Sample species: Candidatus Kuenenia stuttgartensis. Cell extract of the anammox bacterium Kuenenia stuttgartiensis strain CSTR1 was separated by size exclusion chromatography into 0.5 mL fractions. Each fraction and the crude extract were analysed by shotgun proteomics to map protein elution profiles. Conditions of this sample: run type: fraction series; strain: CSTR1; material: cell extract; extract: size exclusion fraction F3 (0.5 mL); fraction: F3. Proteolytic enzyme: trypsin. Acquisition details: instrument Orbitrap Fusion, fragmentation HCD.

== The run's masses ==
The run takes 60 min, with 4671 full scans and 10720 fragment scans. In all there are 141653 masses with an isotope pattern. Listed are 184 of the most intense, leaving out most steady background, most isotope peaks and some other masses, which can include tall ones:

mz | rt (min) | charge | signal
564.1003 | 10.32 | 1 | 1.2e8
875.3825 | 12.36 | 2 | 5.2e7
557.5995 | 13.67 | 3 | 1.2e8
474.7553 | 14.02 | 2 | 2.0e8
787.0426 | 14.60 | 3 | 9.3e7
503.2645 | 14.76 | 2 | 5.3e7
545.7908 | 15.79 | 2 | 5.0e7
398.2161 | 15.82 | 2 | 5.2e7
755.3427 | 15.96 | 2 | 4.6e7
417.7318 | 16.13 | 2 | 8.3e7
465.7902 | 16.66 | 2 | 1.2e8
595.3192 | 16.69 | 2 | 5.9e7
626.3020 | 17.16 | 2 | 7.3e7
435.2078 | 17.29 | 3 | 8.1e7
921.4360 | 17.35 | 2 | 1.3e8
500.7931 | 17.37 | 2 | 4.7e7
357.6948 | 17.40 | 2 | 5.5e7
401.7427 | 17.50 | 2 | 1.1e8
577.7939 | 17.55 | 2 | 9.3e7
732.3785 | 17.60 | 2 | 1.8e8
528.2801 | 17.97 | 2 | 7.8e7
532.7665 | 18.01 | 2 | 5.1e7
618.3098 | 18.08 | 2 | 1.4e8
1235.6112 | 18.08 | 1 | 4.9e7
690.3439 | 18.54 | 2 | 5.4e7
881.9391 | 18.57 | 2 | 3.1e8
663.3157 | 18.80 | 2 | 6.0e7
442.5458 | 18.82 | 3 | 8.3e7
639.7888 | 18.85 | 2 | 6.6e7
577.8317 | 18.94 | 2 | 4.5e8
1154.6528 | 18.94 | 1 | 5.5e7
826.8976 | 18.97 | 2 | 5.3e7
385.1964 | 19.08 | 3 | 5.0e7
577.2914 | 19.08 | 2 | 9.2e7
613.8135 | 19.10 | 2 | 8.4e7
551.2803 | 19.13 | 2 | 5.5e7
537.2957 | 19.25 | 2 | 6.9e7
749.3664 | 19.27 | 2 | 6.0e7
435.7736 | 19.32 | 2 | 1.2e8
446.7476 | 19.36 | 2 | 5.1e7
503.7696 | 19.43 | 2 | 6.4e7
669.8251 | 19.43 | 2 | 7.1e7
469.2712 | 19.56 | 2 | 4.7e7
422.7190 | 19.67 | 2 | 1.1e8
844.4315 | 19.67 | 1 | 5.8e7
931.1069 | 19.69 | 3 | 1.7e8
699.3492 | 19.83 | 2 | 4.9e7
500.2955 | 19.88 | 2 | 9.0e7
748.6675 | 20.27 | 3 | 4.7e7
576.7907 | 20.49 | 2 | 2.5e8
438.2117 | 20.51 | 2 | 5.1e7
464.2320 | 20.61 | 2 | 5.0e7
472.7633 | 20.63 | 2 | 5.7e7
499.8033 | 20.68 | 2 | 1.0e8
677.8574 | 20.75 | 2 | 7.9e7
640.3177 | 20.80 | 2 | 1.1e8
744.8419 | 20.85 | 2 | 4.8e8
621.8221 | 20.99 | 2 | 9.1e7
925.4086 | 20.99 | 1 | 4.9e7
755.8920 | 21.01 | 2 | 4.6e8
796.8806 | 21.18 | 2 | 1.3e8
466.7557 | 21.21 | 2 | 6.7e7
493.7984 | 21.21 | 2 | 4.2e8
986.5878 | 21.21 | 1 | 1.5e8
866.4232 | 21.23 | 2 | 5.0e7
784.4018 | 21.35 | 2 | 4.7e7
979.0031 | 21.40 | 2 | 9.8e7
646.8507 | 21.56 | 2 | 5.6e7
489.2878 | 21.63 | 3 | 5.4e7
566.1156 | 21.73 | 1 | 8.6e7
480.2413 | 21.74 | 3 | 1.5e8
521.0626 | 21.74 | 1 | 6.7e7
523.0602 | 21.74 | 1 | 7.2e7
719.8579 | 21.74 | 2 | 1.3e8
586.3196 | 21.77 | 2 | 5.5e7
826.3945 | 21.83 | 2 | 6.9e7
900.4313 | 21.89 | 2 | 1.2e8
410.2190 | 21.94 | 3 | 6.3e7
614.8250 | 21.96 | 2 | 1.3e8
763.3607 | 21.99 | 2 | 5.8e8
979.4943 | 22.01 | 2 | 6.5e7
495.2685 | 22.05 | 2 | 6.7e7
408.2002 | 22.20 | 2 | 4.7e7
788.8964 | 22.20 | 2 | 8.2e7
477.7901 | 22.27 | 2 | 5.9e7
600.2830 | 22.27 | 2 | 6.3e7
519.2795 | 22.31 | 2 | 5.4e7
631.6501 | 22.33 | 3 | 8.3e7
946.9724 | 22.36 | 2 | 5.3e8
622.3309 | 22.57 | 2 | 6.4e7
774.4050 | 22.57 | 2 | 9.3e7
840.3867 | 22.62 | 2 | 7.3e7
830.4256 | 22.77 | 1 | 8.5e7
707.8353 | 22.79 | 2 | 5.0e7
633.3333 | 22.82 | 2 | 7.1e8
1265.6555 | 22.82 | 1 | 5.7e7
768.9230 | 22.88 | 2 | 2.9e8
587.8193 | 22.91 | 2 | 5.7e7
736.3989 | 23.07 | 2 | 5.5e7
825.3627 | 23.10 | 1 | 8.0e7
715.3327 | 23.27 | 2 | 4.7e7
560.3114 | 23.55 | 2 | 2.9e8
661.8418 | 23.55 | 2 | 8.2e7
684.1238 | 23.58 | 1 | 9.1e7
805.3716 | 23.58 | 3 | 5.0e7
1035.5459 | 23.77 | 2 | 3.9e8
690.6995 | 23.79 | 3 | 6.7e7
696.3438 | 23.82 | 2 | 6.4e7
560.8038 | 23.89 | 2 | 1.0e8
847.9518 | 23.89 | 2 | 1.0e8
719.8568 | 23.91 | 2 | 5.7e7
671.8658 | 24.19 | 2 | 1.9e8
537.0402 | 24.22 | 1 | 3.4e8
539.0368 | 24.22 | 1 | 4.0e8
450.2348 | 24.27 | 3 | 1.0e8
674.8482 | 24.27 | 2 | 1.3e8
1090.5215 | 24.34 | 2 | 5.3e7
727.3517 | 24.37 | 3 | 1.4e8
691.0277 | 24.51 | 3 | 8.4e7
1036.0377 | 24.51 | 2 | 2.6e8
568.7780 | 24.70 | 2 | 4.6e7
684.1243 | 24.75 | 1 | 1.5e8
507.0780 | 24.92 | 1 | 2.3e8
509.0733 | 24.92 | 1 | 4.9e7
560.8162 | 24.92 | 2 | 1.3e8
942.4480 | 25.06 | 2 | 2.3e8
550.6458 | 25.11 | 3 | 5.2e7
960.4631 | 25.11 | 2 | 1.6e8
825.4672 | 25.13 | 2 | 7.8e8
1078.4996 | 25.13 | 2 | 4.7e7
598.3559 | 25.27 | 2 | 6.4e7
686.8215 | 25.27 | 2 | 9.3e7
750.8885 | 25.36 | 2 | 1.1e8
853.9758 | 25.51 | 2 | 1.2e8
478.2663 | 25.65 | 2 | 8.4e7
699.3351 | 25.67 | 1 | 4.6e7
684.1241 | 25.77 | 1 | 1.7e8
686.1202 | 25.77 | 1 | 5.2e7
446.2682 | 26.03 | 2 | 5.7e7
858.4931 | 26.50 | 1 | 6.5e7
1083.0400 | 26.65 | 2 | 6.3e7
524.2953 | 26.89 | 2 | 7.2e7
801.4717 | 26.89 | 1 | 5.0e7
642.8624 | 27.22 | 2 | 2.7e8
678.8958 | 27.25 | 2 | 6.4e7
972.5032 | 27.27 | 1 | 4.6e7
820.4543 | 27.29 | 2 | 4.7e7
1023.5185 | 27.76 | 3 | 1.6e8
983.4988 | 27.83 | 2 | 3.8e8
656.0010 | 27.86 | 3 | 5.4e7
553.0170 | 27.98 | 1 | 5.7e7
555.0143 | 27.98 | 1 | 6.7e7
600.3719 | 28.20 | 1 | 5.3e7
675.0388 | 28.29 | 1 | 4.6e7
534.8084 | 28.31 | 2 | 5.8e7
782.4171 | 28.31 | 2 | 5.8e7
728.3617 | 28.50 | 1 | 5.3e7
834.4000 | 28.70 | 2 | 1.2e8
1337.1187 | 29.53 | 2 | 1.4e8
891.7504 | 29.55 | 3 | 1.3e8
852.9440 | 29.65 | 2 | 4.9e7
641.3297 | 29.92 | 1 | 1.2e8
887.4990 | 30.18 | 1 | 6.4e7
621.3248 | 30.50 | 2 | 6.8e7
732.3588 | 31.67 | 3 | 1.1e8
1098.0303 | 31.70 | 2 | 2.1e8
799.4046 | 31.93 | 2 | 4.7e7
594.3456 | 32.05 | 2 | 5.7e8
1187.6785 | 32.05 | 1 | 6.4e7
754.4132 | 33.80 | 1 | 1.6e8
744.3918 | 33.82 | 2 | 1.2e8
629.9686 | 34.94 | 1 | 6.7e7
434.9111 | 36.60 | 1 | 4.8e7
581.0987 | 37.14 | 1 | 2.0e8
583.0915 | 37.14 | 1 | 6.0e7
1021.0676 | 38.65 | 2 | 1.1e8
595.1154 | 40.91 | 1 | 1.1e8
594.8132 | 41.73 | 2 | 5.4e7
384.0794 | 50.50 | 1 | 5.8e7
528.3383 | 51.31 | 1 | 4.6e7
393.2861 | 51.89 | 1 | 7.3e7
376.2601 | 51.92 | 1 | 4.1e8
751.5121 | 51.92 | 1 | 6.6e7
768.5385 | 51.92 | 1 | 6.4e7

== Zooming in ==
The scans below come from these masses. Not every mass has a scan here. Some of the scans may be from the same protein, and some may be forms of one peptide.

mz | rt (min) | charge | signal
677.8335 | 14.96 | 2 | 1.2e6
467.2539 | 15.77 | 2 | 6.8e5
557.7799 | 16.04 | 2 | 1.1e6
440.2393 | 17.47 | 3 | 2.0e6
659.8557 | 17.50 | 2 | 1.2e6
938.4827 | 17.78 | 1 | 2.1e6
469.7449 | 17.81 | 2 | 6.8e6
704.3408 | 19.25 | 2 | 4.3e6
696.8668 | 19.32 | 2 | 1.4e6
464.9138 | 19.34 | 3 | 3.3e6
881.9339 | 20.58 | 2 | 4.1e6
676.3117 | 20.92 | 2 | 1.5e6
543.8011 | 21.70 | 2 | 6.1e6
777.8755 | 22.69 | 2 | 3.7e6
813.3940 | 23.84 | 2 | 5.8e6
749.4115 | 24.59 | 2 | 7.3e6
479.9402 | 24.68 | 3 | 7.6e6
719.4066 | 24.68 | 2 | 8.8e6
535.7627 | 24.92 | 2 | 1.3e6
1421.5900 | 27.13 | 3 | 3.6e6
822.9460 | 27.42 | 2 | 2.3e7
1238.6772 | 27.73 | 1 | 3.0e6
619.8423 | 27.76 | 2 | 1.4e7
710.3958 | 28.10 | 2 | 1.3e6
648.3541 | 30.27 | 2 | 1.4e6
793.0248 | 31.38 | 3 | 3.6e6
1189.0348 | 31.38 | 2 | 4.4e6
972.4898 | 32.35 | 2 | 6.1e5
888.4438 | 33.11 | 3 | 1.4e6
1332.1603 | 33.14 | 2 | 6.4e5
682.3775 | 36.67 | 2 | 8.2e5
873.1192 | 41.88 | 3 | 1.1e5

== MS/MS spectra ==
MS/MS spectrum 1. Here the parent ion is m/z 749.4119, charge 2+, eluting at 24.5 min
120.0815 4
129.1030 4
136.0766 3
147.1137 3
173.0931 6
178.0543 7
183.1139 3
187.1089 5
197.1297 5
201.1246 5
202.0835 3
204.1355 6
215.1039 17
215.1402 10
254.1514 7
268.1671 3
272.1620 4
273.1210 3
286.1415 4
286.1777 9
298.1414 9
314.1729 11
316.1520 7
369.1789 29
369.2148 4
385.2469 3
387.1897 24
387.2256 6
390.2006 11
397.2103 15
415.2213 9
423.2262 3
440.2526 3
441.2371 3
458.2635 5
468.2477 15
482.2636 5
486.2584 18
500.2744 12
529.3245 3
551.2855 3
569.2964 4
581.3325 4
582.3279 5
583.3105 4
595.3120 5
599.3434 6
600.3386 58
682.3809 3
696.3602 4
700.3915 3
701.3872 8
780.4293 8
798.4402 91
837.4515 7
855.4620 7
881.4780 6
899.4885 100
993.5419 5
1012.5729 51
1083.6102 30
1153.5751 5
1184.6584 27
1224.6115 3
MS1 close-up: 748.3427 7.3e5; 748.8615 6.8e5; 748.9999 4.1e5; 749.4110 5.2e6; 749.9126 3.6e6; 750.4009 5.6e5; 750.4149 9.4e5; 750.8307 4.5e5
Proposed peptide: VDVTAITPTPLGEGK
Assignment confidence: 0.99
Fragment assignments: {"147.1137": "y1 +K", "204.1355": "y2 +G", "390.2006": "y4 +GE", "600.3386": "y6 +PL", "701.3872": "y7 +T", "798.4402": "y8 +P", "899.4885": "y9 +T", "1012.5729": "y10 +I", "1083.6102": "y11 +A", "1184.6584": "y12 +T", "215.1039": "b2 +VD", "314.1729": "b3 +V", "415.2213": "b4 +T", "486.2584": "b5 +A", "599.3434": "b6 +I", "700.3915": "b7 +T", "129.1030": "y1-H2O", "316.1520": "y3-NH3", "582.3279": "y6-H2O", "583.3105": "y6-NH3", "780.4293": "y8-H2O", "881.4780": "y9-H2O", "397.2103": "b4-H2O", "468.2477": "b5-H2O", "581.3325": "b6-H2O", "682.3809": "b7-H2O", "187.1089": "a2", "286.1777": "a3", "387.2256": "a4", "458.2635": "a5", "173.0931": "int TA", "183.1139": "int VT-H2O", "197.1297": "int IT-H2O", "201.1246": "int VT", "215.1402": "int IT", "254.1514": "int VTA-H2O", "268.1671": "int PLG", "272.1620": "int VTA", "369.2148": "int TPLG", "385.2469": "int VTAI", "387.1897": "int DVTA", "595.3120": "int PTPLGE"}

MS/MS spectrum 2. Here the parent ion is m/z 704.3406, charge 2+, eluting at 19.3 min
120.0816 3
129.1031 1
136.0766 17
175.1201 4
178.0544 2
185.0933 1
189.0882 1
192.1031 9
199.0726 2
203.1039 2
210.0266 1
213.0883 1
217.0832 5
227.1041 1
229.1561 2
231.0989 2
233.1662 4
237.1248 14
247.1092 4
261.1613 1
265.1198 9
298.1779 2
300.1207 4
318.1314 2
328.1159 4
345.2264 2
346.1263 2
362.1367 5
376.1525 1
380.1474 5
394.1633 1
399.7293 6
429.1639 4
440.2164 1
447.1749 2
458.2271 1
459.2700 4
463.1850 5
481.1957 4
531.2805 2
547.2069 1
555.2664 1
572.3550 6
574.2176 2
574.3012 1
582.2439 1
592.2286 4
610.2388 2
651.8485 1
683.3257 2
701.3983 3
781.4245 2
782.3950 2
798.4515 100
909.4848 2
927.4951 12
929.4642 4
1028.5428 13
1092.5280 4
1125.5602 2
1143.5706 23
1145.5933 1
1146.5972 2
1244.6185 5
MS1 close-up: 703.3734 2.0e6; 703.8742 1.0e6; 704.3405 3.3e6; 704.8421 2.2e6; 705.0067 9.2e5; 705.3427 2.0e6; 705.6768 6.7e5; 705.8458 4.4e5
Proposed peptide: YTDTEPEINAVR
Assignment confidence: 0.99
Fragment assignments: {"175.1201": "y1 +R", "345.2264": "y3 +AV", "459.2700": "y4 +N", "572.3550": "y5 +I", "701.3983": "y6 +E", "798.4515": "y7 +P", "399.7293": "y7++", "927.4951": "y8 +E", "1028.5428": "y9 +T", "1143.5706": "y10 +D", "1244.6185": "y11 +T", "265.1198": "b2 +YT", "380.1474": "b3 +D", "481.1957": "b4 +T", "610.2388": "b5 +E", "781.4245": "y7-NH3", "909.4848": "y8-H2O", "1125.5602": "y10-H2O", "247.1092": "b2-H2O", "362.1367": "b3-H2O", "463.1850": "b4-H2O", "592.2286": "b5-H2O", "237.1248": "a2", "582.2439": "a5", "189.0882": "int TD-CO", "199.0726": "int TD-H2O", "203.1039": "int TE-CO", "213.0883": "int TE-H2O", "217.0832": "int TD", "227.1041": "int EP", "231.0989": "int TE", "300.1207": "int TDT-H2O", "318.1314": "int TDT", "328.1159": "int DTE-H2O", "346.1263": "int DTE", "447.1749": "int TDTE", "136.0766": "immonium Y"}

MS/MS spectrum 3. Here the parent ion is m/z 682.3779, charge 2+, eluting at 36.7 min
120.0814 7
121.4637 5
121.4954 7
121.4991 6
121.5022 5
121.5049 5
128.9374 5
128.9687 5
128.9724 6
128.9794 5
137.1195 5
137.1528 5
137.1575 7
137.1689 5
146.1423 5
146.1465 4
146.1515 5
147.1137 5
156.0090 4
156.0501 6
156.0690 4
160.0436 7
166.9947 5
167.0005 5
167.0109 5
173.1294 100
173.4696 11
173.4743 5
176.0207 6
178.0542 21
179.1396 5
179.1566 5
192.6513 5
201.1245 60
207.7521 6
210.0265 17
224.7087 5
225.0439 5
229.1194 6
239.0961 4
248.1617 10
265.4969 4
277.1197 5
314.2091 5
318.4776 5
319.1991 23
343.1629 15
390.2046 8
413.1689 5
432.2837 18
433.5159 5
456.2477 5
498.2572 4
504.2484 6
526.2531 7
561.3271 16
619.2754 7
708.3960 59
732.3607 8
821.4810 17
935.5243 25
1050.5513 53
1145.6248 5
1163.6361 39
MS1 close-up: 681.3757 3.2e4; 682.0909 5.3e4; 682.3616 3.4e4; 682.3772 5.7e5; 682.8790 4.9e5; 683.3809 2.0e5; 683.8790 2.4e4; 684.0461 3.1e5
Proposed peptide: SLLDNIFEIATK
Assignment confidence: 0.99
Fragment assignments: {"147.1137": "y1 +K", "248.1617": "y2 +T", "319.1991": "y3 +A", "432.2837": "y4 +I", "561.3271": "y5 +E", "708.3960": "y6 +F", "821.4810": "y7 +I", "935.5243": "y8 +N", "1050.5513": "y9 +D", "1163.6361": "y10 +L", "201.1245": "b2 +SL", "314.2091": "b3 +L", "1145.6248": "y10-H2O", "526.2531": "b5-NH3", "173.1294": "a2", "229.1194": "int LD", "277.1197": "int FE", "343.1629": "int LDN", "390.2046": "int IFE", "456.2477": "int LLDN", "504.2484": "int NIFE", "120.0814": "immonium F"}

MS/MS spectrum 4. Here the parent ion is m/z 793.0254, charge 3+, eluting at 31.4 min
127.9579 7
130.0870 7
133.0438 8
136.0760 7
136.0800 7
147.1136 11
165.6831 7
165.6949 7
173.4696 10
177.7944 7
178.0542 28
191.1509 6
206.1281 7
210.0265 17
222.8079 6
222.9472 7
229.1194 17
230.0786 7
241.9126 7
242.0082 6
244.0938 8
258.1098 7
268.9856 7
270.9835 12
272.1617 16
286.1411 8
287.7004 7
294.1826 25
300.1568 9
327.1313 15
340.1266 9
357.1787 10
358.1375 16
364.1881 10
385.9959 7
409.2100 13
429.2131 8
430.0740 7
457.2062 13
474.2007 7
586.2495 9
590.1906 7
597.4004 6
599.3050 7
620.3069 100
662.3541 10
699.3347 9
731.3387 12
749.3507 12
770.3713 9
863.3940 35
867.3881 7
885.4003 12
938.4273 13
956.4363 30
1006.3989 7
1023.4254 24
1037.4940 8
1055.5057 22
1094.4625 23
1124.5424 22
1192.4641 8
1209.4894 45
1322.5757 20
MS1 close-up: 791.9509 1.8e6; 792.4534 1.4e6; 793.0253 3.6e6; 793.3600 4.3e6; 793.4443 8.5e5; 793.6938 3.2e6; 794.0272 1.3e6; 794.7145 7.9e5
Proposed peptide: GGDGAVELADAVIDAC(+57.02)NEPNDFK
Assignment confidence: 0.99
Fragment assignments: {"147.1136": "y1 +K", "294.1826": "y2 +F", "409.2100": "y3 +D", "620.3069": "y5 +PN", "749.3507": "y6 +E", "863.3940": "y7 +N", "1023.4254": "y8 +C(+57.02)", "1094.4625": "y9 +A", "1209.4894": "y10 +D", "1322.5757": "y11 +I", "230.0786": "b3 +GGD", "358.1375": "b5 +GA", "457.2062": "b6 +V", "586.2495": "b7 +E", "699.3347": "b8 +L", "770.3713": "b9 +A", "885.4003": "b10 +D", "956.4363": "b11 +A", "1055.5057": "b12 +V", "130.0870": "y1-NH3", "731.3387": "y6-H2O", "1006.3989": "y8-NH3", "1192.4641": "y10-NH3", "340.1266": "b5-H2O", "867.3881": "b10-H2O", "938.4273": "b11-H2O", "1037.4940": "b12-H2O", "429.2131": "a6", "229.1194": "int VE", "244.0938": "int NE", "258.1098": "int ADA", "286.1411": "int DAV", "300.1568": "int AVE", "327.1313": "int PND", "357.1787": "int GAVE", "474.2007": "int PNDF", "133.0438": "immonium C(cam)"}

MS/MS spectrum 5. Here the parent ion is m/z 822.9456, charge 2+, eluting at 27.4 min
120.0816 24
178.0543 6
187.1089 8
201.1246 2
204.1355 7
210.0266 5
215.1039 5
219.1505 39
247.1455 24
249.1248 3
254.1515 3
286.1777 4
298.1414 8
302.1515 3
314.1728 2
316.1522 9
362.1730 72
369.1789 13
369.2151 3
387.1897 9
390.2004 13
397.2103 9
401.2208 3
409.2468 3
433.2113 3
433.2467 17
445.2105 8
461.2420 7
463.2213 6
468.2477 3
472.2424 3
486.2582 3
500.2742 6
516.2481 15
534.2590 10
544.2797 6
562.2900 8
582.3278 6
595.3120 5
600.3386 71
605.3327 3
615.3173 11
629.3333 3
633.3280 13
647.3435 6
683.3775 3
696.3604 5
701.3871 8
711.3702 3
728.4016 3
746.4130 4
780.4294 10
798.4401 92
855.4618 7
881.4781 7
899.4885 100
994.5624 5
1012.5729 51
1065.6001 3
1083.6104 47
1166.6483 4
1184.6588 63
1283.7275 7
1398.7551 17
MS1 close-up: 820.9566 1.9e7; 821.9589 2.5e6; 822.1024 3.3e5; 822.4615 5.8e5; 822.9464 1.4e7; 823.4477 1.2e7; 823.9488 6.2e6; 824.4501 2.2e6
Compared with scan 1, this peptide measures about 147.07 Da heavier. The peaks in common include that scan's y4, y6, y7, y8, y9, y10, y11 and y12. Shifted by that mass: that scan's b2 to 362.1730 (b3 here), b3 to 461.2420 (b4 here), b4 to 562.2900 (b5 here), b5 to 633.3280 (b6 here), b6 to 746.4130 (b7 here).
Proposed peptide: FVDVTAITPTPLGEGK
Assignment confidence: 0.99
Fragment assignments: {"204.1355": "y2 +GK", "390.2004": "y4 +GE", "600.3386": "y6 +PL", "701.3871": "y7 +T", "798.4401": "y8 +P", "899.4885": "y9 +T", "1012.5729": "y10 +I", "1083.6104": "y11 +A", "1184.6588": "y12 +T", "1283.7275": "y13 +V", "1398.7551": "y14 +D", "247.1455": "b2 +FV", "362.1730": "b3 +D", "461.2420": "b4 +V", "562.2900": "b5 +T", "633.3280": "b6 +A", "746.4130": "b7 +I", "187.1089": "y2-NH3", "316.1522": "y3-NH3", "486.2582": "y5-NH3", "582.3278": "y6-H2O", "683.3775": "y7-H2O", "780.4294": "y8-H2O", "881.4781": "y9-H2O", "994.5624": "y10-H2O", "1065.6001": "y11-H2O", "1166.6483": "y12-H2O", "544.2797": "b5-H2O", "615.3173": "b6-H2O", "728.4016": "b7-H2O", "219.1505": "a2", "433.2467": "a4", "605.3327": "a6", "201.1246": "int VT", "215.1039": "int VD", "286.1777": "int TAI", "314.1728": "int VDV", "369.2151": "int TPLG", "387.1897": "int DVTA", "397.2103": "int TPTP", "409.2468": "int PTPL", "595.3120": "int PTPLGE", "120.0816": "immonium F"}

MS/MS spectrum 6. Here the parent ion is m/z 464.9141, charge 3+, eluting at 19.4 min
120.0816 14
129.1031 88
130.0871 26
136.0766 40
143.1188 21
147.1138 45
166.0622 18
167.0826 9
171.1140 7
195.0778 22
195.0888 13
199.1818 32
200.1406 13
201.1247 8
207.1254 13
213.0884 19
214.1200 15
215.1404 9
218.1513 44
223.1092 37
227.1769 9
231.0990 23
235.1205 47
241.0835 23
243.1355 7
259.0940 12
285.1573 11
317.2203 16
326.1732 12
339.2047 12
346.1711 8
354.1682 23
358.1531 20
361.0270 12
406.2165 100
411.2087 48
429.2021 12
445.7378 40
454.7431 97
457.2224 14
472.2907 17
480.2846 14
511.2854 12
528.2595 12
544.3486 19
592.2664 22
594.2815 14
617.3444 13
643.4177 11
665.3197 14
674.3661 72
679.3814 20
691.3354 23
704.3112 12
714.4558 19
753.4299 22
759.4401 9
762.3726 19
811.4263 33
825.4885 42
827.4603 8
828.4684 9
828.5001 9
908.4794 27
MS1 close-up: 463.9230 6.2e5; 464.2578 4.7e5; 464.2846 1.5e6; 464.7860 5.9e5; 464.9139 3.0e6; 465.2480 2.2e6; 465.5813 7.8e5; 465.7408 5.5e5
Proposed peptide: EELLPHGHYVAK
Assignment confidence: 0.99
Fragment assignments: {"147.1138": "y1 +K", "218.1513": "y2 +A", "317.2203": "y3 +V", "480.2846": "y4 +Y", "617.3444": "y5 +H", "674.3661": "y6 +G", "811.4263": "y7 +H", "406.2165": "y7++", "908.4794": "y8 +P", "454.7431": "y8++", "511.2854": "y9++ +L", "259.0940": "b2 +EE", "129.1031": "y1-H2O", "130.0871": "y1-NH3", "200.1406": "y2-H2O", "201.1247": "y2-NH3", "241.0835": "b2-H2O", "354.1682": "b3-H2O", "231.0990": "a2", "143.1188": "int VA-CO", "171.1140": "int VA", "195.0888": "int HG", "199.1818": "int LL-CO", "207.1254": "int PH-CO", "215.1404": "int EL-CO", "227.1769": "int LL", "235.1205": "int PH", "243.1355": "int EL", "358.1531": "int GHY", "429.2021": "int PHGH", "457.2224": "int GHYV", "592.2664": "int PHGHY", "691.3354": "int PHGHYV", "136.0766": "immonium Y"}

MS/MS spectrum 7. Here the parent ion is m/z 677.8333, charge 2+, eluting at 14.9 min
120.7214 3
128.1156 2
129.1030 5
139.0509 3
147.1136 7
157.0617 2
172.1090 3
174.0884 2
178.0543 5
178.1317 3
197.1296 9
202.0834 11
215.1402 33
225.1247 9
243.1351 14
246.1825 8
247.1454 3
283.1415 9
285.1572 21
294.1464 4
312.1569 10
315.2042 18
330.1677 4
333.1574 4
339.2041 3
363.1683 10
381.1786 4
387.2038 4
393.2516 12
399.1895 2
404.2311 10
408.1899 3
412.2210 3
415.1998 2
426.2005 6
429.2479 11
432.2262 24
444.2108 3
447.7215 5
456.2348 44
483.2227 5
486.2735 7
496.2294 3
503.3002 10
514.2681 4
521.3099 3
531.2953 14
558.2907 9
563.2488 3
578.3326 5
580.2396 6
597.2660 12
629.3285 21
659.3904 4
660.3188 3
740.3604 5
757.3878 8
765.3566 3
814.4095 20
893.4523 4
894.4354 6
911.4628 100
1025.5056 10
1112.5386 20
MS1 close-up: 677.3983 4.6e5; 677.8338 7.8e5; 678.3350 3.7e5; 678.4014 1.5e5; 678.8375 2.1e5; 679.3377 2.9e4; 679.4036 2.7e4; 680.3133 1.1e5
Proposed peptide: ELSNPGQAENPAK
Assignment confidence: 0.99
Fragment assignments: {"147.1136": "y1 +K", "315.2042": "y3 +PA", "429.2479": "y4 +N", "558.2907": "y5 +E", "629.3285": "y6 +A", "757.3878": "y7 +Q", "814.4095": "y8 +G", "911.4628": "y9 +P", "456.2348": "y9++", "1025.5056": "y10 +N", "1112.5386": "y11 +S", "243.1351": "b2 +EL", "330.1677": "b3 +S", "444.2108": "b4 +N", "129.1030": "y1-H2O", "412.2210": "y4-NH3", "740.3604": "y7-NH3", "893.4523": "y9-H2O", "894.4354": "y9-NH3", "447.7215": "y9-NH3++", "225.1247": "b2-H2O", "312.1569": "b3-H2O", "426.2005": "b4-H2O", "215.1402": "a2", "174.0884": "int SN-CO", "202.0834": "int SN", "283.1415": "int PGQ", "483.2227": "int PGQAE", "597.2660": "int PGQAEN"}

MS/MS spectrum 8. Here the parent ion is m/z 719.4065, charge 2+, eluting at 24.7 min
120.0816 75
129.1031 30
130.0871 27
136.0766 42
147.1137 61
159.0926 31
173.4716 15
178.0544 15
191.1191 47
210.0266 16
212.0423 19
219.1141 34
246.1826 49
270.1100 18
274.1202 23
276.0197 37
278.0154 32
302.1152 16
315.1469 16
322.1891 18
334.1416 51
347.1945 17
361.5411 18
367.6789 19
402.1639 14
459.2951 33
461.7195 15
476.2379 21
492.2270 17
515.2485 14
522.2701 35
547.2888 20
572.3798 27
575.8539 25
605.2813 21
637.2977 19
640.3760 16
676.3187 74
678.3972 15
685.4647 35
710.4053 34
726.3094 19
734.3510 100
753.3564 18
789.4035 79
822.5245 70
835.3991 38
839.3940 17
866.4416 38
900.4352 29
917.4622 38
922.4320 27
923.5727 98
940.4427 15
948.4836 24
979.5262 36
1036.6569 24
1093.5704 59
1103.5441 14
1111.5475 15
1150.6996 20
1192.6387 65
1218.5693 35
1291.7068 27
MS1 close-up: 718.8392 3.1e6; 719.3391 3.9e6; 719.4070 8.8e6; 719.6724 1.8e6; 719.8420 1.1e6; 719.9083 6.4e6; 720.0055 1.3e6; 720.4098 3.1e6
Proposed peptide: GTENLTHLINVVK
Assignment confidence: 0.99
Fragment assignments: {"147.1137": "y1 +K", "246.1826": "y2 +V", "459.2951": "y4 +NV", "572.3798": "y5 +I", "685.4647": "y6 +L", "822.5245": "y7 +H", "923.5727": "y8 +T", "1036.6569": "y9 +L", "1150.6996": "y10 +N", "575.8539": "y10++", "640.3760": "y11++ +E", "402.1639": "b4", "515.2485": "b5 +L", "753.3564": "b7 +TH", "866.4416": "b8 +L", "979.5262": "b9 +I", "1093.5704": "b10 +N", "547.2888": "b10++", "1192.6387": "b11 +V", "1291.7068": "b12 +V", "129.1031": "y1-H2O", "130.0871": "y1-NH3", "270.1100": "b3-H2O", "710.4053": "parent-H2O++"}
Probable second peptide in the scan: FADWQIAEEAEK, charge 2, m/z 718.84; its peaks: b2 219.1141, b3 334.1416, y3 347.1945, y4 476.2379, y5 605.2813, y6 676.3187, y7 789.4035, y8 917.4622, y9 1103.5441, y10 1218.5693

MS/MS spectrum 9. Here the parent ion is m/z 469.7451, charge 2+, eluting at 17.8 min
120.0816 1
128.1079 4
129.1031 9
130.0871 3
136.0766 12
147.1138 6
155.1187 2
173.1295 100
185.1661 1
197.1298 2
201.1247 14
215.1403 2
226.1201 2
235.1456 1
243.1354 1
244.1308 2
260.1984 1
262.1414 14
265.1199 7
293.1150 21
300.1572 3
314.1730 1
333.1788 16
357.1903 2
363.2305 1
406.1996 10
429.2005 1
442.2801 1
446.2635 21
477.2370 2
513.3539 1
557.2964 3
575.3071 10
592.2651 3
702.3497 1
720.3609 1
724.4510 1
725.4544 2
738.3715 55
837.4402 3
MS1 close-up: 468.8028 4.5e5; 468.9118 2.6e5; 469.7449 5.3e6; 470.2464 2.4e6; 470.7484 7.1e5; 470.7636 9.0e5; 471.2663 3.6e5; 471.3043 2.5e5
Proposed peptide: TVYELADK
Assignment confidence: 0.99
Fragment assignments: {"147.1138": "y1 +K", "262.1414": "y2 +D", "333.1788": "y3 +A", "446.2635": "y4 +L", "575.3071": "y5 +E", "738.3715": "y6 +Y", "837.4402": "y7 +V", "201.1247": "b2 +TV", "129.1031": "y1-H2O", "130.0871": "y1-NH3", "244.1308": "y2-H2O", "557.2964": "y5-H2O", "720.3609": "y6-H2O", "173.1295": "a2", "215.1403": "int EL-CO", "243.1354": "int EL", "265.1199": "int YE-CO", "293.1150": "int YE", "300.1572": "int LAD", "314.1730": "int ELA", "406.1996": "int YEL", "429.2005": "int ELAD", "477.2370": "int YELA", "136.0766": "immonium Y"}

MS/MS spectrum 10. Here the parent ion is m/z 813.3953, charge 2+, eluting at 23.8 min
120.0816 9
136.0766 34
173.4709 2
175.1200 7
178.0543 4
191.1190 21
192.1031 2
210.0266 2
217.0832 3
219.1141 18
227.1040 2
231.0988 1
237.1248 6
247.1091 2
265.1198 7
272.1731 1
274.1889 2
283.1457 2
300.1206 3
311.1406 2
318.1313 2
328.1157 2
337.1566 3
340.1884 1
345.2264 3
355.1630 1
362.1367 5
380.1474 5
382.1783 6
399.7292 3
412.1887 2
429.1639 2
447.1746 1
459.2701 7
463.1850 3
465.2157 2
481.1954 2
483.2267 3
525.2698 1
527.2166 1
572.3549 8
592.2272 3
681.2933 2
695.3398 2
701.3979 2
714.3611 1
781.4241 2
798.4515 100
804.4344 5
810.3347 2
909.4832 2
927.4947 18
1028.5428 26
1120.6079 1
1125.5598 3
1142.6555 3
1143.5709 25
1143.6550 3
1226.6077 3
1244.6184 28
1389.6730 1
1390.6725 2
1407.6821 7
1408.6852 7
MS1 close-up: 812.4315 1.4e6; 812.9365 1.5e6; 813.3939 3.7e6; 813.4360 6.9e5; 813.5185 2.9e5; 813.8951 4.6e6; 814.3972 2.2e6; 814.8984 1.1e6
Against scan 2, this peptide measures about 218.11 Da heavier. The peaks in common include that scan's y5, y6, y7, y7++, y8, y9, y10 and y11. Moved by the same mass: that scan's b2 to 483.2267 (b4 here).
Proposed peptide: AFYTDTEPEINAVR
Assignment confidence: 0.99
Fragment assignments: {"175.1200": "y1 +R", "274.1889": "y2 +V", "345.2264": "y3 +A", "459.2701": "y4 +N", "572.3549": "y5 +I", "701.3979": "y6 +E", "798.4515": "y7 +P", "399.7292": "y7++", "927.4947": "y8 +E", "1028.5428": "y9 +T", "1143.5709": "y10 +D", "1244.6184": "y11 +T", "1407.6821": "y12 +Y", "219.1141": "b2 +AF", "382.1783": "b3 +Y", "483.2267": "b4 +T", "781.4241": "y7-NH3", "909.4832": "y8-H2O", "1125.5598": "y10-H2O", "1226.6077": "y11-H2O", "1389.6730": "y12-H2O", "695.3398": "y12-H2O++", "465.2157": "b4-H2O", "681.2933": "b6-H2O", "810.3347": "b7-H2O", "191.1190": "a2", "217.0832": "int TD", "227.1040": "int EP", "231.0988": "int TE", "237.1248": "int YT-CO", "247.1091": "int YT-H2O", "265.1198": "int YT", "283.1457": "int FY-CO", "300.1206": "int TDT-H2O", "311.1406": "int FY", "318.1313": "int TDT", "340.1884": "int PEI", "362.1367": "int YTD-H2O", "380.1474": "int YTD", "412.1887": "int FYT", "447.1746": "int TDTE", "481.1954": "int YTDT", "525.2698": "int PEINA", "527.2166": "int FYTD", "120.0816": "immonium F", "136.0766": "immonium Y", "1390.6725": "y12-H2O isotope", "1408.6852": "y12 isotope"}

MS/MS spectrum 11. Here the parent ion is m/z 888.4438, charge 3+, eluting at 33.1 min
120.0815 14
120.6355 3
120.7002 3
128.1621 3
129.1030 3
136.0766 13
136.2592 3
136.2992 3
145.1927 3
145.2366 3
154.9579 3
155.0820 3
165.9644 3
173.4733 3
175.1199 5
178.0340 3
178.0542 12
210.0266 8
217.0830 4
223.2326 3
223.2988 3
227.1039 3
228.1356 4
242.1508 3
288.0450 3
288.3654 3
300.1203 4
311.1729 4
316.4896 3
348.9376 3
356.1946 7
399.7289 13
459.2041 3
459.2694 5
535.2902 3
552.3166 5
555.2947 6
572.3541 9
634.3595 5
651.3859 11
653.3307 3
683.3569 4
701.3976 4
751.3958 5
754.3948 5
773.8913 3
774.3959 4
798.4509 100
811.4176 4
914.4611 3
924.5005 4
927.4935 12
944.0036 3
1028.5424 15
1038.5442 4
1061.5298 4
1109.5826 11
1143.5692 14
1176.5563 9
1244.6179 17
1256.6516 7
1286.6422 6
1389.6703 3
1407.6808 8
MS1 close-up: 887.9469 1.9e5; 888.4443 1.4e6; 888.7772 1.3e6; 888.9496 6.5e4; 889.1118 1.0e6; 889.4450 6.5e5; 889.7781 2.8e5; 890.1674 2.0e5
Relative to scan 10, the neutral mass is about 1037.53 Da heavier. Shared peaks include that scan's y6, y7, y7++, y8, y9, y10, y11 and y12. Shifted by that mass: scan 10's b2 to 1256.6516 (b12 here).
Proposed peptide: AGINPVVC(+57.02)INAFYTDTEPEINAVR
Assignment confidence: 0.99
Fragment assignments: {"175.1199": "y1 +R", "459.2694": "y4 +NAV", "572.3541": "y5 +I", "701.3976": "y6 +E", "798.4509": "y7 +P", "399.7289": "y7++", "927.4935": "y8 +E", "1028.5424": "y9 +T", "1143.5692": "y10 +D", "1244.6179": "y11 +T", "1407.6808": "y12 +Y", "242.1508": "b3 +AGI", "356.1946": "b4 +N", "552.3166": "b6 +PV", "651.3859": "b7 +V", "811.4176": "b8 +C(+57.02)", "924.5005": "b9 +I", "1038.5442": "b10 +N", "1109.5826": "b11 +A", "1256.6516": "b12 +F", "1389.6703": "y12-H2O", "535.2902": "b6-NH3", "634.3595": "b7-NH3", "217.0830": "int TD", "227.1039": "int EP", "228.1356": "int IN", "311.1729": "int NPV", "459.2041": "int C(+57.02)INA", "683.3569": "int PVVC(+57.02)IN", "120.0815": "immonium F", "136.0766": "immonium Y"}

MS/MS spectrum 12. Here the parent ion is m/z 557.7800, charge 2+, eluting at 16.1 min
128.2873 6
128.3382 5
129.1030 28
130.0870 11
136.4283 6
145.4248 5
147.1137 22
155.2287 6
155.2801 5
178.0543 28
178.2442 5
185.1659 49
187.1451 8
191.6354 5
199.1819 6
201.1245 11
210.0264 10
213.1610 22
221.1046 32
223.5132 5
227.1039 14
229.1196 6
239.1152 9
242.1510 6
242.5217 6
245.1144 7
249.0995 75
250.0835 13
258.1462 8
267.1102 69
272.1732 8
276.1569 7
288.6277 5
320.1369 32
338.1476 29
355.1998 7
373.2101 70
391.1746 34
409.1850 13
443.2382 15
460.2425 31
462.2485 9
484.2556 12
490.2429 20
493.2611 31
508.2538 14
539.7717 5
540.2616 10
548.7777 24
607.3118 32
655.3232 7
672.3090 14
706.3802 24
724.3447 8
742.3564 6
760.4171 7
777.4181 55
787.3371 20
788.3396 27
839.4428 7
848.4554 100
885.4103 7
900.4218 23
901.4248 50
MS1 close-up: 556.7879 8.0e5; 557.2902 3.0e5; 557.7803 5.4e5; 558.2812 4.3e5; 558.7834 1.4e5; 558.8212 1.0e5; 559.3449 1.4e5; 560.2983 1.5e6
Proposed peptide: EHAAVFSPEK
Assignment confidence: 0.99
Fragment assignments: {"147.1137": "y1 +K", "276.1569": "y2 +E", "373.2101": "y3 +P", "460.2425": "y4 +S", "607.3118": "y5 +F", "706.3802": "y6 +V", "777.4181": "y7 +A", "848.4554": "y8 +A", "493.2611": "y9++ +H", "267.1102": "b2 +EH", "338.1476": "b3 +A", "409.1850": "b4 +A", "508.2538": "b5 +V", "655.3232": "b6 +F", "742.3564": "b7 +S", "129.1030": "y1-H2O", "130.0870": "y1-NH3", "258.1462": "y2-H2O", "355.1998": "y3-H2O", "484.2556": "y9-H2O++", "249.0995": "b2-H2O", "320.1369": "b3-H2O", "391.1746": "b4-H2O", "490.2429": "b5-H2O", "724.3447": "b7-H2O", "239.1152": "a2", "548.7777": "parent-H2O++", "227.1039": "int PE", "242.1510": "int AAV"}

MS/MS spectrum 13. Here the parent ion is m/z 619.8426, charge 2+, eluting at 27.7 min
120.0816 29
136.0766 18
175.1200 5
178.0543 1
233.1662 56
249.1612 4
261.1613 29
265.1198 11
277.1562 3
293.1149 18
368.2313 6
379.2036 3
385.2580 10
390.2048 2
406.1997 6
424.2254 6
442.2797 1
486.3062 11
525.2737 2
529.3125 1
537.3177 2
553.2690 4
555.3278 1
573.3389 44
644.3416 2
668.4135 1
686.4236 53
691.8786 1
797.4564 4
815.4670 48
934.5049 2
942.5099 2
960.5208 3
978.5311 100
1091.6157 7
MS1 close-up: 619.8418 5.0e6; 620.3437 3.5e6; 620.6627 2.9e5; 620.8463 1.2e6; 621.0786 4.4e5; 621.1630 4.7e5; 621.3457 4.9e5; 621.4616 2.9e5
Proposed peptide: FLYELSTPLR
Assignment confidence: 0.99
Fragment assignments: {"175.1200": "y1 +R", "385.2580": "y3 +PL", "486.3062": "y4 +T", "573.3389": "y5 +S", "686.4236": "y6 +L", "815.4670": "y7 +E", "978.5311": "y8 +Y", "1091.6157": "y9 +L", "261.1613": "b2 +FL", "424.2254": "b3 +Y", "553.2690": "b4 +E", "368.2313": "y3-NH3", "555.3278": "y5-H2O", "668.4135": "y6-H2O", "797.4564": "y7-H2O", "960.5208": "y8-H2O", "233.1662": "a2", "525.2737": "a4", "249.1612": "int LY-CO", "265.1198": "int YE-CO", "277.1562": "int LY", "293.1149": "int YE", "406.1997": "int LYE", "120.0816": "immonium F", "136.0766": "immonium Y"}

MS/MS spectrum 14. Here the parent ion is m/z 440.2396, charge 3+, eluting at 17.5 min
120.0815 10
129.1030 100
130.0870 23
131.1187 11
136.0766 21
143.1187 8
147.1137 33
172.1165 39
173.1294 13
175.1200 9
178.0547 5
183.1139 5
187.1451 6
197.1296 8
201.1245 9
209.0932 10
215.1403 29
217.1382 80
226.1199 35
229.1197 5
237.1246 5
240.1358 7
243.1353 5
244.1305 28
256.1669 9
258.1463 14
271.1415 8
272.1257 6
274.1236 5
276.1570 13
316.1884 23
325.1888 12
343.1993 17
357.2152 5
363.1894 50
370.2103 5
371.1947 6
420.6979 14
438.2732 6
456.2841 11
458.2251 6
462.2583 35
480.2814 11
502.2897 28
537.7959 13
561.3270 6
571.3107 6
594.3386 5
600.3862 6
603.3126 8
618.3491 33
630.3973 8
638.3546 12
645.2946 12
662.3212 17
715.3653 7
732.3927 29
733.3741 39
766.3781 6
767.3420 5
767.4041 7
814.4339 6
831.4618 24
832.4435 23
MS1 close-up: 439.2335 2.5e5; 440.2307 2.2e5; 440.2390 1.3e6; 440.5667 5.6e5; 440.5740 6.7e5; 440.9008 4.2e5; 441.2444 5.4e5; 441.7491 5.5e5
Proposed peptide: MIDKVNGVVSEK
Assignment confidence: 0.99
Fragment assignments: {"147.1137": "y1 +K", "276.1570": "y2 +E", "363.1894": "y3 +S", "462.2583": "y4 +V", "561.3270": "y5 +V", "618.3491": "y6 +G", "732.3927": "y7 +N", "831.4618": "y8 +V", "480.2814": "y9++ +K", "537.7959": "y10++ +D", "594.3386": "y11++ +I", "129.1030": "y1-H2O", "130.0870": "y1-NH3", "258.1463": "y2-H2O", "715.3653": "y7-NH3", "814.4339": "y8-NH3", "217.1382": "a2", "256.1669": "int GVV", "271.1415": "int VNG", "343.1993": "int DKV", "357.2152": "int IDK", "370.2103": "int VNGV", "456.2841": "int IDKV"}

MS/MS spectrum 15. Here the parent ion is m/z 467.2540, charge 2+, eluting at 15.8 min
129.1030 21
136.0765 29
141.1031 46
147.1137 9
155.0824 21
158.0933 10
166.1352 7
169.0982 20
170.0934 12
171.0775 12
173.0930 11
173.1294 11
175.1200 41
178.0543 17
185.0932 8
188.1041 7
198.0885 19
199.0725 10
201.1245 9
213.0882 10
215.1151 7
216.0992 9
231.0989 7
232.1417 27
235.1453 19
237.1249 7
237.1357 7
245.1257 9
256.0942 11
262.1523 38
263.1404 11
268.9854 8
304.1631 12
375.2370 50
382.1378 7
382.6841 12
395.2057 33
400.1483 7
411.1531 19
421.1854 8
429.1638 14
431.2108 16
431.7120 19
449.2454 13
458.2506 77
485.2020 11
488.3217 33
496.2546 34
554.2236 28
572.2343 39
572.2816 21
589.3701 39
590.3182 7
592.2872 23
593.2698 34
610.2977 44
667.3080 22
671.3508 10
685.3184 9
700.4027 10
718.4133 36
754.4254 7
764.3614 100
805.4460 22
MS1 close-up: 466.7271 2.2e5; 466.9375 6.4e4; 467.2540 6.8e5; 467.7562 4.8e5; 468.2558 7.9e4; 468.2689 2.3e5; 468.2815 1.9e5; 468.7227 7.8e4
Proposed peptide: QSETLISR
Assignment confidence: 0.99
Fragment assignments: {"175.1200": "y1 +R", "262.1523": "y2 +S", "375.2370": "y3 +I", "488.3217": "y4 +L", "589.3701": "y5 +T", "718.4133": "y6 +E", "805.4460": "y7 +S", "216.0992": "b2 +QS", "158.0933": "y1-NH3", "245.1257": "y2-NH3", "700.4027": "y6-H2O", "198.0885": "b2-H2O", "199.0725": "b2-NH3", "429.1638": "b4-NH3", "188.1041": "a2", "458.2506": "parent-H2O++"}

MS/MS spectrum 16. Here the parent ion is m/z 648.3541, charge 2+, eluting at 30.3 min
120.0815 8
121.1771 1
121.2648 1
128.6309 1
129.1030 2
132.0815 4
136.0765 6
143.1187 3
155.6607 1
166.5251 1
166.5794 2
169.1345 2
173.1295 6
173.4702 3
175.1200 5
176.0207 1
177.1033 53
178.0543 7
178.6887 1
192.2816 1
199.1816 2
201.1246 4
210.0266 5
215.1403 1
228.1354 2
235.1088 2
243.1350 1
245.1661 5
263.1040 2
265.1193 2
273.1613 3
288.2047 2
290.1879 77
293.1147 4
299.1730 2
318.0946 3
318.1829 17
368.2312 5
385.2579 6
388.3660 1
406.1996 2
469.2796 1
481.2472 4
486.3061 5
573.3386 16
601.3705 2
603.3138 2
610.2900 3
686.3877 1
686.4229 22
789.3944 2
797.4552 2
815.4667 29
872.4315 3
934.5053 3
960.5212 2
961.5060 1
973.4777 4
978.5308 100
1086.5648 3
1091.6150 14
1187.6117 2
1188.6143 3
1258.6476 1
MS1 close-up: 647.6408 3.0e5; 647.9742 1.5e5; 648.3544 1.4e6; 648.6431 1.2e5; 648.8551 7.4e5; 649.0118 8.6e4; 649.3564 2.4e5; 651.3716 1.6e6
Relative to scan 13, the neutral mass is about 57.02 Da heavier. Shared peaks include scan 13's y1, y3, y4, y5, y6, y7, y8 and y9. Shifted by that mass: that scan's b2 to 318.1829, b3 to 481.2472, b4 to 610.2900.
Proposed peptide: (+57.02)-FLYELSTPLR
Assignment confidence: 0.85
Other contenders: other (confidence 0.15)
Fragment assignments: {"175.1200": "y1 +R", "288.2047": "y2 +L", "385.2579": "y3 +P", "486.3061": "y4 +T", "573.3386": "y5 +S", "686.4229": "y6 +L", "815.4667": "y7 +E", "978.5308": "y8 +Y", "1091.6150": "y9 +L", "318.1829": "b2 +(+57.02)-FL", "481.2472": "b3 +Y", "610.2900": "b4 +E", "368.2312": "y3-NH3", "469.2796": "y4-NH3", "797.4552": "y7-H2O", "960.5212": "y8-H2O", "961.5060": "y8-NH3", "177.1033": "a1", "290.1879": "a2", "173.1295": "int LS-CO", "201.1246": "int LS", "215.1403": "int EL-CO", "243.1350": "int EL", "265.1193": "int YE-CO", "293.1147": "int YE", "406.1996": "int LYE", "120.0815": "immonium F", "136.0765": "immonium Y"}

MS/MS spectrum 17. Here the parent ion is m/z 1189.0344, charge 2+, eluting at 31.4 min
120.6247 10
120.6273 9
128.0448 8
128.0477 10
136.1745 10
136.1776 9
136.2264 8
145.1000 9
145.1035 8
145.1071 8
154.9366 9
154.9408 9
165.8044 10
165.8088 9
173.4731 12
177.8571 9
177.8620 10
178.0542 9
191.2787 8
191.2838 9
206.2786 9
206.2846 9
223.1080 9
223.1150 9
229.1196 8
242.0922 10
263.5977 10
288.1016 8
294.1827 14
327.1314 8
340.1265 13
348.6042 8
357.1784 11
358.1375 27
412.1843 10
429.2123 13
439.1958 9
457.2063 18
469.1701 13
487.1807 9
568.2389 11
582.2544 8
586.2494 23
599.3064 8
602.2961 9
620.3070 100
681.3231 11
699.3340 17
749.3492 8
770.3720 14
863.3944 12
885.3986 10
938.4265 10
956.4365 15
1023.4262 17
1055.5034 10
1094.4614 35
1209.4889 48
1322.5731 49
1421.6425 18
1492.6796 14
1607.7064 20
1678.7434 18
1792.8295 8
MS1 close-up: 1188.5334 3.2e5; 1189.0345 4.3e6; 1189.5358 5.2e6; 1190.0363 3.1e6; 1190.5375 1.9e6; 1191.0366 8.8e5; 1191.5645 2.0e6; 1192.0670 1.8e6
Same neutral mass as scan 4, in a different charge state and at about the same time. The peaks in common include that scan's y2, y5, y6, y7, y8, y9, y10 and y11.
Proposed peptide: GGDGAVELADAVIDAC(+57.02)NEPNDFK
Assignment confidence: 0.99
Fragment assignments: {"294.1827": "y2 +FK", "620.3070": "y5 +PND", "749.3492": "y6 +E", "863.3944": "y7 +N", "1023.4262": "y8 +C(+57.02)", "1094.4614": "y9 +A", "1209.4889": "y10 +D", "1322.5731": "y11 +I", "1421.6425": "y12 +V", "1492.6796": "y13 +A", "1607.7064": "y14 +D", "1678.7434": "y15 +A", "358.1375": "b5", "457.2063": "b6 +V", "586.2494": "b7 +E", "699.3340": "b8 +L", "770.3720": "b9 +A", "885.3986": "b10 +D", "956.4365": "b11 +A", "1055.5034": "b12 +V", "602.2961": "y5-H2O", "340.1265": "b5-H2O", "439.1958": "b6-H2O", "568.2389": "b7-H2O", "681.3231": "b8-H2O", "938.4265": "b11-H2O", "429.2123": "a6", "229.1196": "int VE", "327.1314": "int PND", "357.1784": "int GAVE"}

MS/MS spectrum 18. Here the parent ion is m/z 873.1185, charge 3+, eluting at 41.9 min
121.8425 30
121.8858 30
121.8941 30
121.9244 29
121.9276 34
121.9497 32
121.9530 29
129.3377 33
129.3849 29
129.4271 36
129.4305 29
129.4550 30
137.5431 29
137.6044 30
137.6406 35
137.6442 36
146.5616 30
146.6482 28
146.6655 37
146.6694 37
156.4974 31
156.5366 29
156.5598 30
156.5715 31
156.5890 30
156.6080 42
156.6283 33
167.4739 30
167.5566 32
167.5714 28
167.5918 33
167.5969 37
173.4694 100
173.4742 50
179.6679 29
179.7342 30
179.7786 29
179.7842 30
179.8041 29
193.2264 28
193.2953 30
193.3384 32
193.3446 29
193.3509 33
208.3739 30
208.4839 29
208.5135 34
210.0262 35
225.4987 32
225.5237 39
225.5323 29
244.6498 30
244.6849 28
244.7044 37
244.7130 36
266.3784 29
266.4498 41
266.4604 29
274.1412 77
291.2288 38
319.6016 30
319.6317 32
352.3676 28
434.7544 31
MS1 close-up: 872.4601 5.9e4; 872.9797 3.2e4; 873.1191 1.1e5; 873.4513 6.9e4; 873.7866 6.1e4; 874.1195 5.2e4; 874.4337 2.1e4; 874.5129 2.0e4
Proposed peptide: unidentified

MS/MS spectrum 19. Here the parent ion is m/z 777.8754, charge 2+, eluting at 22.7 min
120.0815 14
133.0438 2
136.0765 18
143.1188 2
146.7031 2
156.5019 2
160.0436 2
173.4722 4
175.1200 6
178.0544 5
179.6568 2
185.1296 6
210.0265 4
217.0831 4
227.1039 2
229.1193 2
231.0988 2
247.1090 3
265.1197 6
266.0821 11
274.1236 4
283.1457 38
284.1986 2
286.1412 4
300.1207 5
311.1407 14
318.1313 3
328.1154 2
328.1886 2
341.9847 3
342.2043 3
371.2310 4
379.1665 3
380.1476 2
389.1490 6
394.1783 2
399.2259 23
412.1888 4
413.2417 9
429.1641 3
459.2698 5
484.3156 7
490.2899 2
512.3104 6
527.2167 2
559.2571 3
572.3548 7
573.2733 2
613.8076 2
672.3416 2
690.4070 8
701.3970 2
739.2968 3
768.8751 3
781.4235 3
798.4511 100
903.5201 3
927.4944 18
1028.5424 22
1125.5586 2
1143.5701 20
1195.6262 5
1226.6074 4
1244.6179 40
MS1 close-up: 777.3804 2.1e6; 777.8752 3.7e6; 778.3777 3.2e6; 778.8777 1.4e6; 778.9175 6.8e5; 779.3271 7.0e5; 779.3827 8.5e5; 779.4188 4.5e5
Relative to scan 10, the neutral mass is about 71.04 Da lighter. Shared peaks include that scan's y4, y5, y6, y7, y8, y9, y10 and y11. Shifted by that mass: scan 10's b3 to 311.1407 (b2 here), b4 to 412.1888 (b3 here).
Proposed peptide: FYTDTEPEINAVR
Assignment confidence: 0.99
Fragment assignments: {"175.1200": "y1 +R", "459.2698": "y4 +NAV", "572.3548": "y5 +I", "701.3970": "y6 +E", "798.4511": "y7 +P", "927.4944": "y8 +E", "1028.5424": "y9 +T", "1143.5701": "y10 +D", "1244.6179": "y11 +T", "311.1407": "b2 +FY", "412.1888": "b3 +T", "527.2167": "b4 +D", "781.4235": "y7-NH3", "1125.5586": "y10-H2O", "1226.6074": "y11-H2O", "613.8076": "y11-H2O++", "394.1783": "b3-H2O", "739.2968": "b6-H2O", "283.1457": "a2", "768.8751": "parent-H2O++", "217.0831": "int TD", "227.1039": "int EP", "231.0988": "int TE", "247.1090": "int YT-H2O", "265.1197": "int YT", "300.1207": "int TDT-H2O", "318.1313": "int TDT", "380.1476": "int YTD", "120.0815": "immonium F", "136.0765": "immonium Y"}

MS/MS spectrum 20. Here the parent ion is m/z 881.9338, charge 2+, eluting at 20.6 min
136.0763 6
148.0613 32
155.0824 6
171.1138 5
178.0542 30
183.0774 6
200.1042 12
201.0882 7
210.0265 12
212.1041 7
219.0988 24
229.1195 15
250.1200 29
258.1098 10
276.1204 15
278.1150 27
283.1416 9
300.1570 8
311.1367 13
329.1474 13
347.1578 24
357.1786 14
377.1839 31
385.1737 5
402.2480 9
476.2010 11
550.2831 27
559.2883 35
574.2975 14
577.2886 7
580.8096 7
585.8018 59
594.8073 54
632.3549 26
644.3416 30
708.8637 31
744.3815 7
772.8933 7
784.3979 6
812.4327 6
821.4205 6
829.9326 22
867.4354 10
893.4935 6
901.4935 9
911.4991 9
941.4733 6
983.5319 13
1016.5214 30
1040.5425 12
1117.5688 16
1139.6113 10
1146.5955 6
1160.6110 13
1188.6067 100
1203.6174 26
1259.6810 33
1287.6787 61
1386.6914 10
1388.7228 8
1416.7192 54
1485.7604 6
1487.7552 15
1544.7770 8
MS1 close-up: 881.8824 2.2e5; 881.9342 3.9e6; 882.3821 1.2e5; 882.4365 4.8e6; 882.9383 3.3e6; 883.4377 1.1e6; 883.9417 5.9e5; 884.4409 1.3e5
Proposed peptide: NYVVRPTADTAVEAGAE
Assignment confidence: 0.99
Fragment assignments: {"148.0613": "y1 +E", "219.0988": "y2 +A", "276.1204": "y3 +G", "347.1578": "y4 +A", "476.2010": "y5 +E", "1386.6914": "y14", "1485.7604": "y15 +V", "278.1150": "b2 +NY", "377.1839": "b3 +V", "632.3549": "b5 +VR", "901.4935": "b8 +PTA", "1016.5214": "b9 +D", "1117.5688": "b10 +T", "559.2883": "b10++", "1188.6067": "b11 +A", "594.8073": "b11++", "1287.6787": "b12 +V", "644.3416": "b12++", "1416.7192": "b13 +E", "708.8637": "b13++", "1487.7552": "b14 +A", "744.3815": "b14++", "1544.7770": "b15 +G", "772.8933": "b15++", "201.0882": "y2-H2O", "258.1098": "y3-H2O", "329.1474": "y4-H2O", "550.2831": "b10-H2O++", "585.8018": "b11-H2O++", "250.1200": "a2", "1160.6110": "a11", "1259.6810": "a12", "1388.7228": "a13", "171.1138": "int AV", "200.1042": "int AGA", "229.1195": "int VE", "300.1570": "int AVE", "357.1786": "int VEAG", "385.1737": "int PTAD", "136.0763": "immonium Y"}

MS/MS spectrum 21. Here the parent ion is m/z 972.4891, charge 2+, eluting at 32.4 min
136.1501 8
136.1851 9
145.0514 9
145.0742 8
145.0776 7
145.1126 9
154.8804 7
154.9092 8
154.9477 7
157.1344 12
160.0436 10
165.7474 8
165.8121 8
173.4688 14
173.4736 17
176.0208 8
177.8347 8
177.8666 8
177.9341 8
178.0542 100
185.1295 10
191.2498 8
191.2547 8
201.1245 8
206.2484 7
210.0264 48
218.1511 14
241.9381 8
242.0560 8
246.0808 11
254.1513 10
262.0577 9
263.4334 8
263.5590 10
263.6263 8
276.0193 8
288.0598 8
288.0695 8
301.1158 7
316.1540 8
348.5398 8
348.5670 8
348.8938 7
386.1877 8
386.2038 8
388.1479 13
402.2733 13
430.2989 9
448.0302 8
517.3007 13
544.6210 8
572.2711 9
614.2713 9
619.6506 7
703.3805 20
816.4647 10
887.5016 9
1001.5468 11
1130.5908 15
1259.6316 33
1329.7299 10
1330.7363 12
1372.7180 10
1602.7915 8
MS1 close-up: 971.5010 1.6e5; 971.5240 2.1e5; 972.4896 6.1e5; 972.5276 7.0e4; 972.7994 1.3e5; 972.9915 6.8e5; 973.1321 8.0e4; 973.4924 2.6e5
Proposed peptide: ALSANDIEENALWDAIAK
Assignment confidence: 0.99
Fragment assignments: {"218.1511": "y2 +AK", "402.2733": "y4 +AI", "517.3007": "y5 +D", "703.3805": "y6 +W", "816.4647": "y7 +L", "887.5016": "y8 +A", "1001.5468": "y9 +N", "1130.5908": "y10 +E", "1259.6316": "y11 +E", "1372.7180": "y12 +I", "185.1295": "b2 +AL", "572.2711": "b6", "201.1245": "y2-NH3", "254.1513": "b3-H2O", "157.1344": "a2", "301.1158": "int AND", "386.2038": "int LSAN", "388.1479": "int SAND"}

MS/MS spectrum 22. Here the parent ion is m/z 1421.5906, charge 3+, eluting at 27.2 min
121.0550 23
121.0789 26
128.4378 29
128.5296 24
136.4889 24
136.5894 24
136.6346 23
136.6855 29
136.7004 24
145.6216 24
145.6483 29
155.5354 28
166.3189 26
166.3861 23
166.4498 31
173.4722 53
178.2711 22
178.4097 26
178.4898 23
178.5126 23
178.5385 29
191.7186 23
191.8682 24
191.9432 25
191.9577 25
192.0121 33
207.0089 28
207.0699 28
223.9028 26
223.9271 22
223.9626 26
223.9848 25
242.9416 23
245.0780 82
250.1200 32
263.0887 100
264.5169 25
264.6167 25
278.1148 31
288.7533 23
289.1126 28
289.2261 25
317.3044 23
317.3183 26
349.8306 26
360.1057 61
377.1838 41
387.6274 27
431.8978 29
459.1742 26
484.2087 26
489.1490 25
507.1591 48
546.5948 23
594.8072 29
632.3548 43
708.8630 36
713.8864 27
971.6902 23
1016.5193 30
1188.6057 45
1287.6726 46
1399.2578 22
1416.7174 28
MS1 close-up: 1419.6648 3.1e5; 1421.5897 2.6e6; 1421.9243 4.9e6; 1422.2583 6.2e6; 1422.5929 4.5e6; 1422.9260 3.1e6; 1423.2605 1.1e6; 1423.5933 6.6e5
Against scan 20, the neutral mass is about 2499.90 Da heavier. The peaks in common include that scan's b3, b5, b9, b11, b11++, b12, b13 and b13++.
Proposed peptide: NYVVRPTADTAVEAGAEGVEDAEWGHGEDEEEEDVDEDE
Assignment confidence: 0.60
Other contenders: other (confidence 0.40)
Fragment assignments: {"263.0887": "y2 +DE", "507.1591": "y4 +DE", "278.1148": "b2 +NY", "377.1838": "b3 +V", "632.3548": "b5 +VR", "1016.5193": "b9", "1188.6057": "b11 +TA", "594.8072": "b11++", "1287.6726": "b12 +V", "1416.7174": "b13 +E", "708.8630": "b13++", "245.0780": "y2-H2O", "489.1490": "y4-H2O", "250.1200": "a2", "360.1057": "int DED", "459.1742": "int EDVD"}

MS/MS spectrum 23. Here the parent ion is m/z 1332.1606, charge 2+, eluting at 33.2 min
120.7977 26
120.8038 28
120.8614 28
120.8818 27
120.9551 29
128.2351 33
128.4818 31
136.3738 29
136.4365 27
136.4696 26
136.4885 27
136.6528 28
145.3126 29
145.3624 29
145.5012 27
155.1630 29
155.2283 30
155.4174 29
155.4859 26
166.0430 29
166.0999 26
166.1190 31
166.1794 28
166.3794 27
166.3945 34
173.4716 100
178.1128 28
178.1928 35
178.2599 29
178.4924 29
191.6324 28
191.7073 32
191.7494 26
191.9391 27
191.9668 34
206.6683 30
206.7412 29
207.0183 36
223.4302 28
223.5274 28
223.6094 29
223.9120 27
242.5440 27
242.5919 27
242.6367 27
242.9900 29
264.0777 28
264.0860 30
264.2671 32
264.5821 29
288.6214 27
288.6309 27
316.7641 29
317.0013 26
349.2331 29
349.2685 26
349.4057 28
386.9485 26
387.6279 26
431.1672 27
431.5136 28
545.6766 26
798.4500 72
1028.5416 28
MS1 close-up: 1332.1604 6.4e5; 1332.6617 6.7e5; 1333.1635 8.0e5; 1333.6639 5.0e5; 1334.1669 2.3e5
Proposed peptide: AGINPVVC(+57.02)INAFYTDTEPEINAVR
Assignment confidence: 0.60
Other contenders: other (confidence 0.40)
Fragment assignments: {"798.4500": "y7", "1028.5416": "y9 +TE"}

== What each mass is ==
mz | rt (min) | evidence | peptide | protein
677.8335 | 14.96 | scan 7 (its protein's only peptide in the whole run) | ELSNPGQAENPAK | qcrC (rests on one peptide)
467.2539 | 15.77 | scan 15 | QSETLISR | Uncharacterized protein (Q1Q2F2)
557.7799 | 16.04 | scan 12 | EHAAVFSPEK | Uncharacterized protein (Q1Q2F2)
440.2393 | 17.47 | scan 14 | MIDKVNGVVSEK | Uncharacterized protein (Q1Q0G1)
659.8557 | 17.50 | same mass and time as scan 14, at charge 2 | MIDKVNGVVSEK | Uncharacterized protein (Q1Q0G1)
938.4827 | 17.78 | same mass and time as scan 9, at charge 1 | TVYELADK | ftsH
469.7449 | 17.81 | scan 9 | TVYELADK | ftsH
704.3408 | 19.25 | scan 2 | YTDTEPEINAVR | ftsH
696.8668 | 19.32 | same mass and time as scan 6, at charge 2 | EELLPHGHYVAK | ftsH
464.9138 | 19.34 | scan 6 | EELLPHGHYVAK | ftsH
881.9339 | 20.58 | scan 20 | NYVVRPTADTAVEAGAE | Uncharacterized protein (Q1Q0G1)
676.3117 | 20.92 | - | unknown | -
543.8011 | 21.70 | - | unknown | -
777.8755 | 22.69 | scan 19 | FYTDTEPEINAVR | ftsH
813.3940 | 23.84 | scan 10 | AFYTDTEPEINAVR | ftsH
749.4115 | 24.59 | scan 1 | VDVTAITPTPLGEGK | ftsH
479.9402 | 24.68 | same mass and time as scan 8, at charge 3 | GTENLTHLINVVK | ftsH
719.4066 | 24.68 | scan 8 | GTENLTHLINVVK | ftsH
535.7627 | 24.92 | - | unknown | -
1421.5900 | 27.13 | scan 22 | NYVVRPTADTAVEAGAEGVEDAEWGHGEDEEEEDVDEDE (uncertain) | Uncharacterized protein (Q1Q0G1), if the peptide is right
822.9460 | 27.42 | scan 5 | FVDVTAITPTPLGEGK | ftsH
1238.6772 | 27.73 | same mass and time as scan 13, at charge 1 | FLYELSTPLR | ftsH
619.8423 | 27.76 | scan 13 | FLYELSTPLR | ftsH
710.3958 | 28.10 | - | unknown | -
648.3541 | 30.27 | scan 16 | (+57.02)-FLYELSTPLR | ftsH
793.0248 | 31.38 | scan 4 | GGDGAVELADAVIDAC(+57.02)NEPNDFK | ftsH
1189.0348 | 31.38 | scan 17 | GGDGAVELADAVIDAC(+57.02)NEPNDFK | ftsH
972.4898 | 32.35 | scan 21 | ALSANDIEENALWDAIAK | Uncharacterized protein (Q1Q2F2)
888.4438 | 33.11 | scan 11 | AGINPVVC(+57.02)INAFYTDTEPEINAVR | ftsH
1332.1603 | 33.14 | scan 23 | AGINPVVC(+57.02)INAFYTDTEPEINAVR (uncertain) | ftsH, if the peptide is right
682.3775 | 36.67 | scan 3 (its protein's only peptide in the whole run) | SLLDNIFEIATK | Uncharacterized protein (A0A6G7GVI3) (rests on one peptide)
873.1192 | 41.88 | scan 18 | unknown | -

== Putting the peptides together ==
- Scans 1, 2, 4, 5, 6, 8, 9, 10, 11, 13, 16, 17 and 19: 11 peptides of Formate--tetrahydrofolate ligase (ftsH, Q1PUK7, Kuenenia stuttgartiensis). These scans cover residues 23-30, 36-47, 65-80, 386-398, 400-423 and 442-474 of its 587 residues. Scan 23 may belong here too.
- Scans 12, 15 and 21: 3 peptides of Uncharacterized protein (KsCSTR_19130, Q1Q2F2, Kuenenia stuttgartiensis). These scans cover residues 30-39, 112-119 and 144-161 of its 171 residues.
- Scans 14 and 20: 2 peptides of Uncharacterized protein (KsCSTR_12520, Q1Q0G1, Kuenenia stuttgartiensis). These scans cover residues 8-19 and 65-81 of its 103 residues. Scan 22 may belong here too.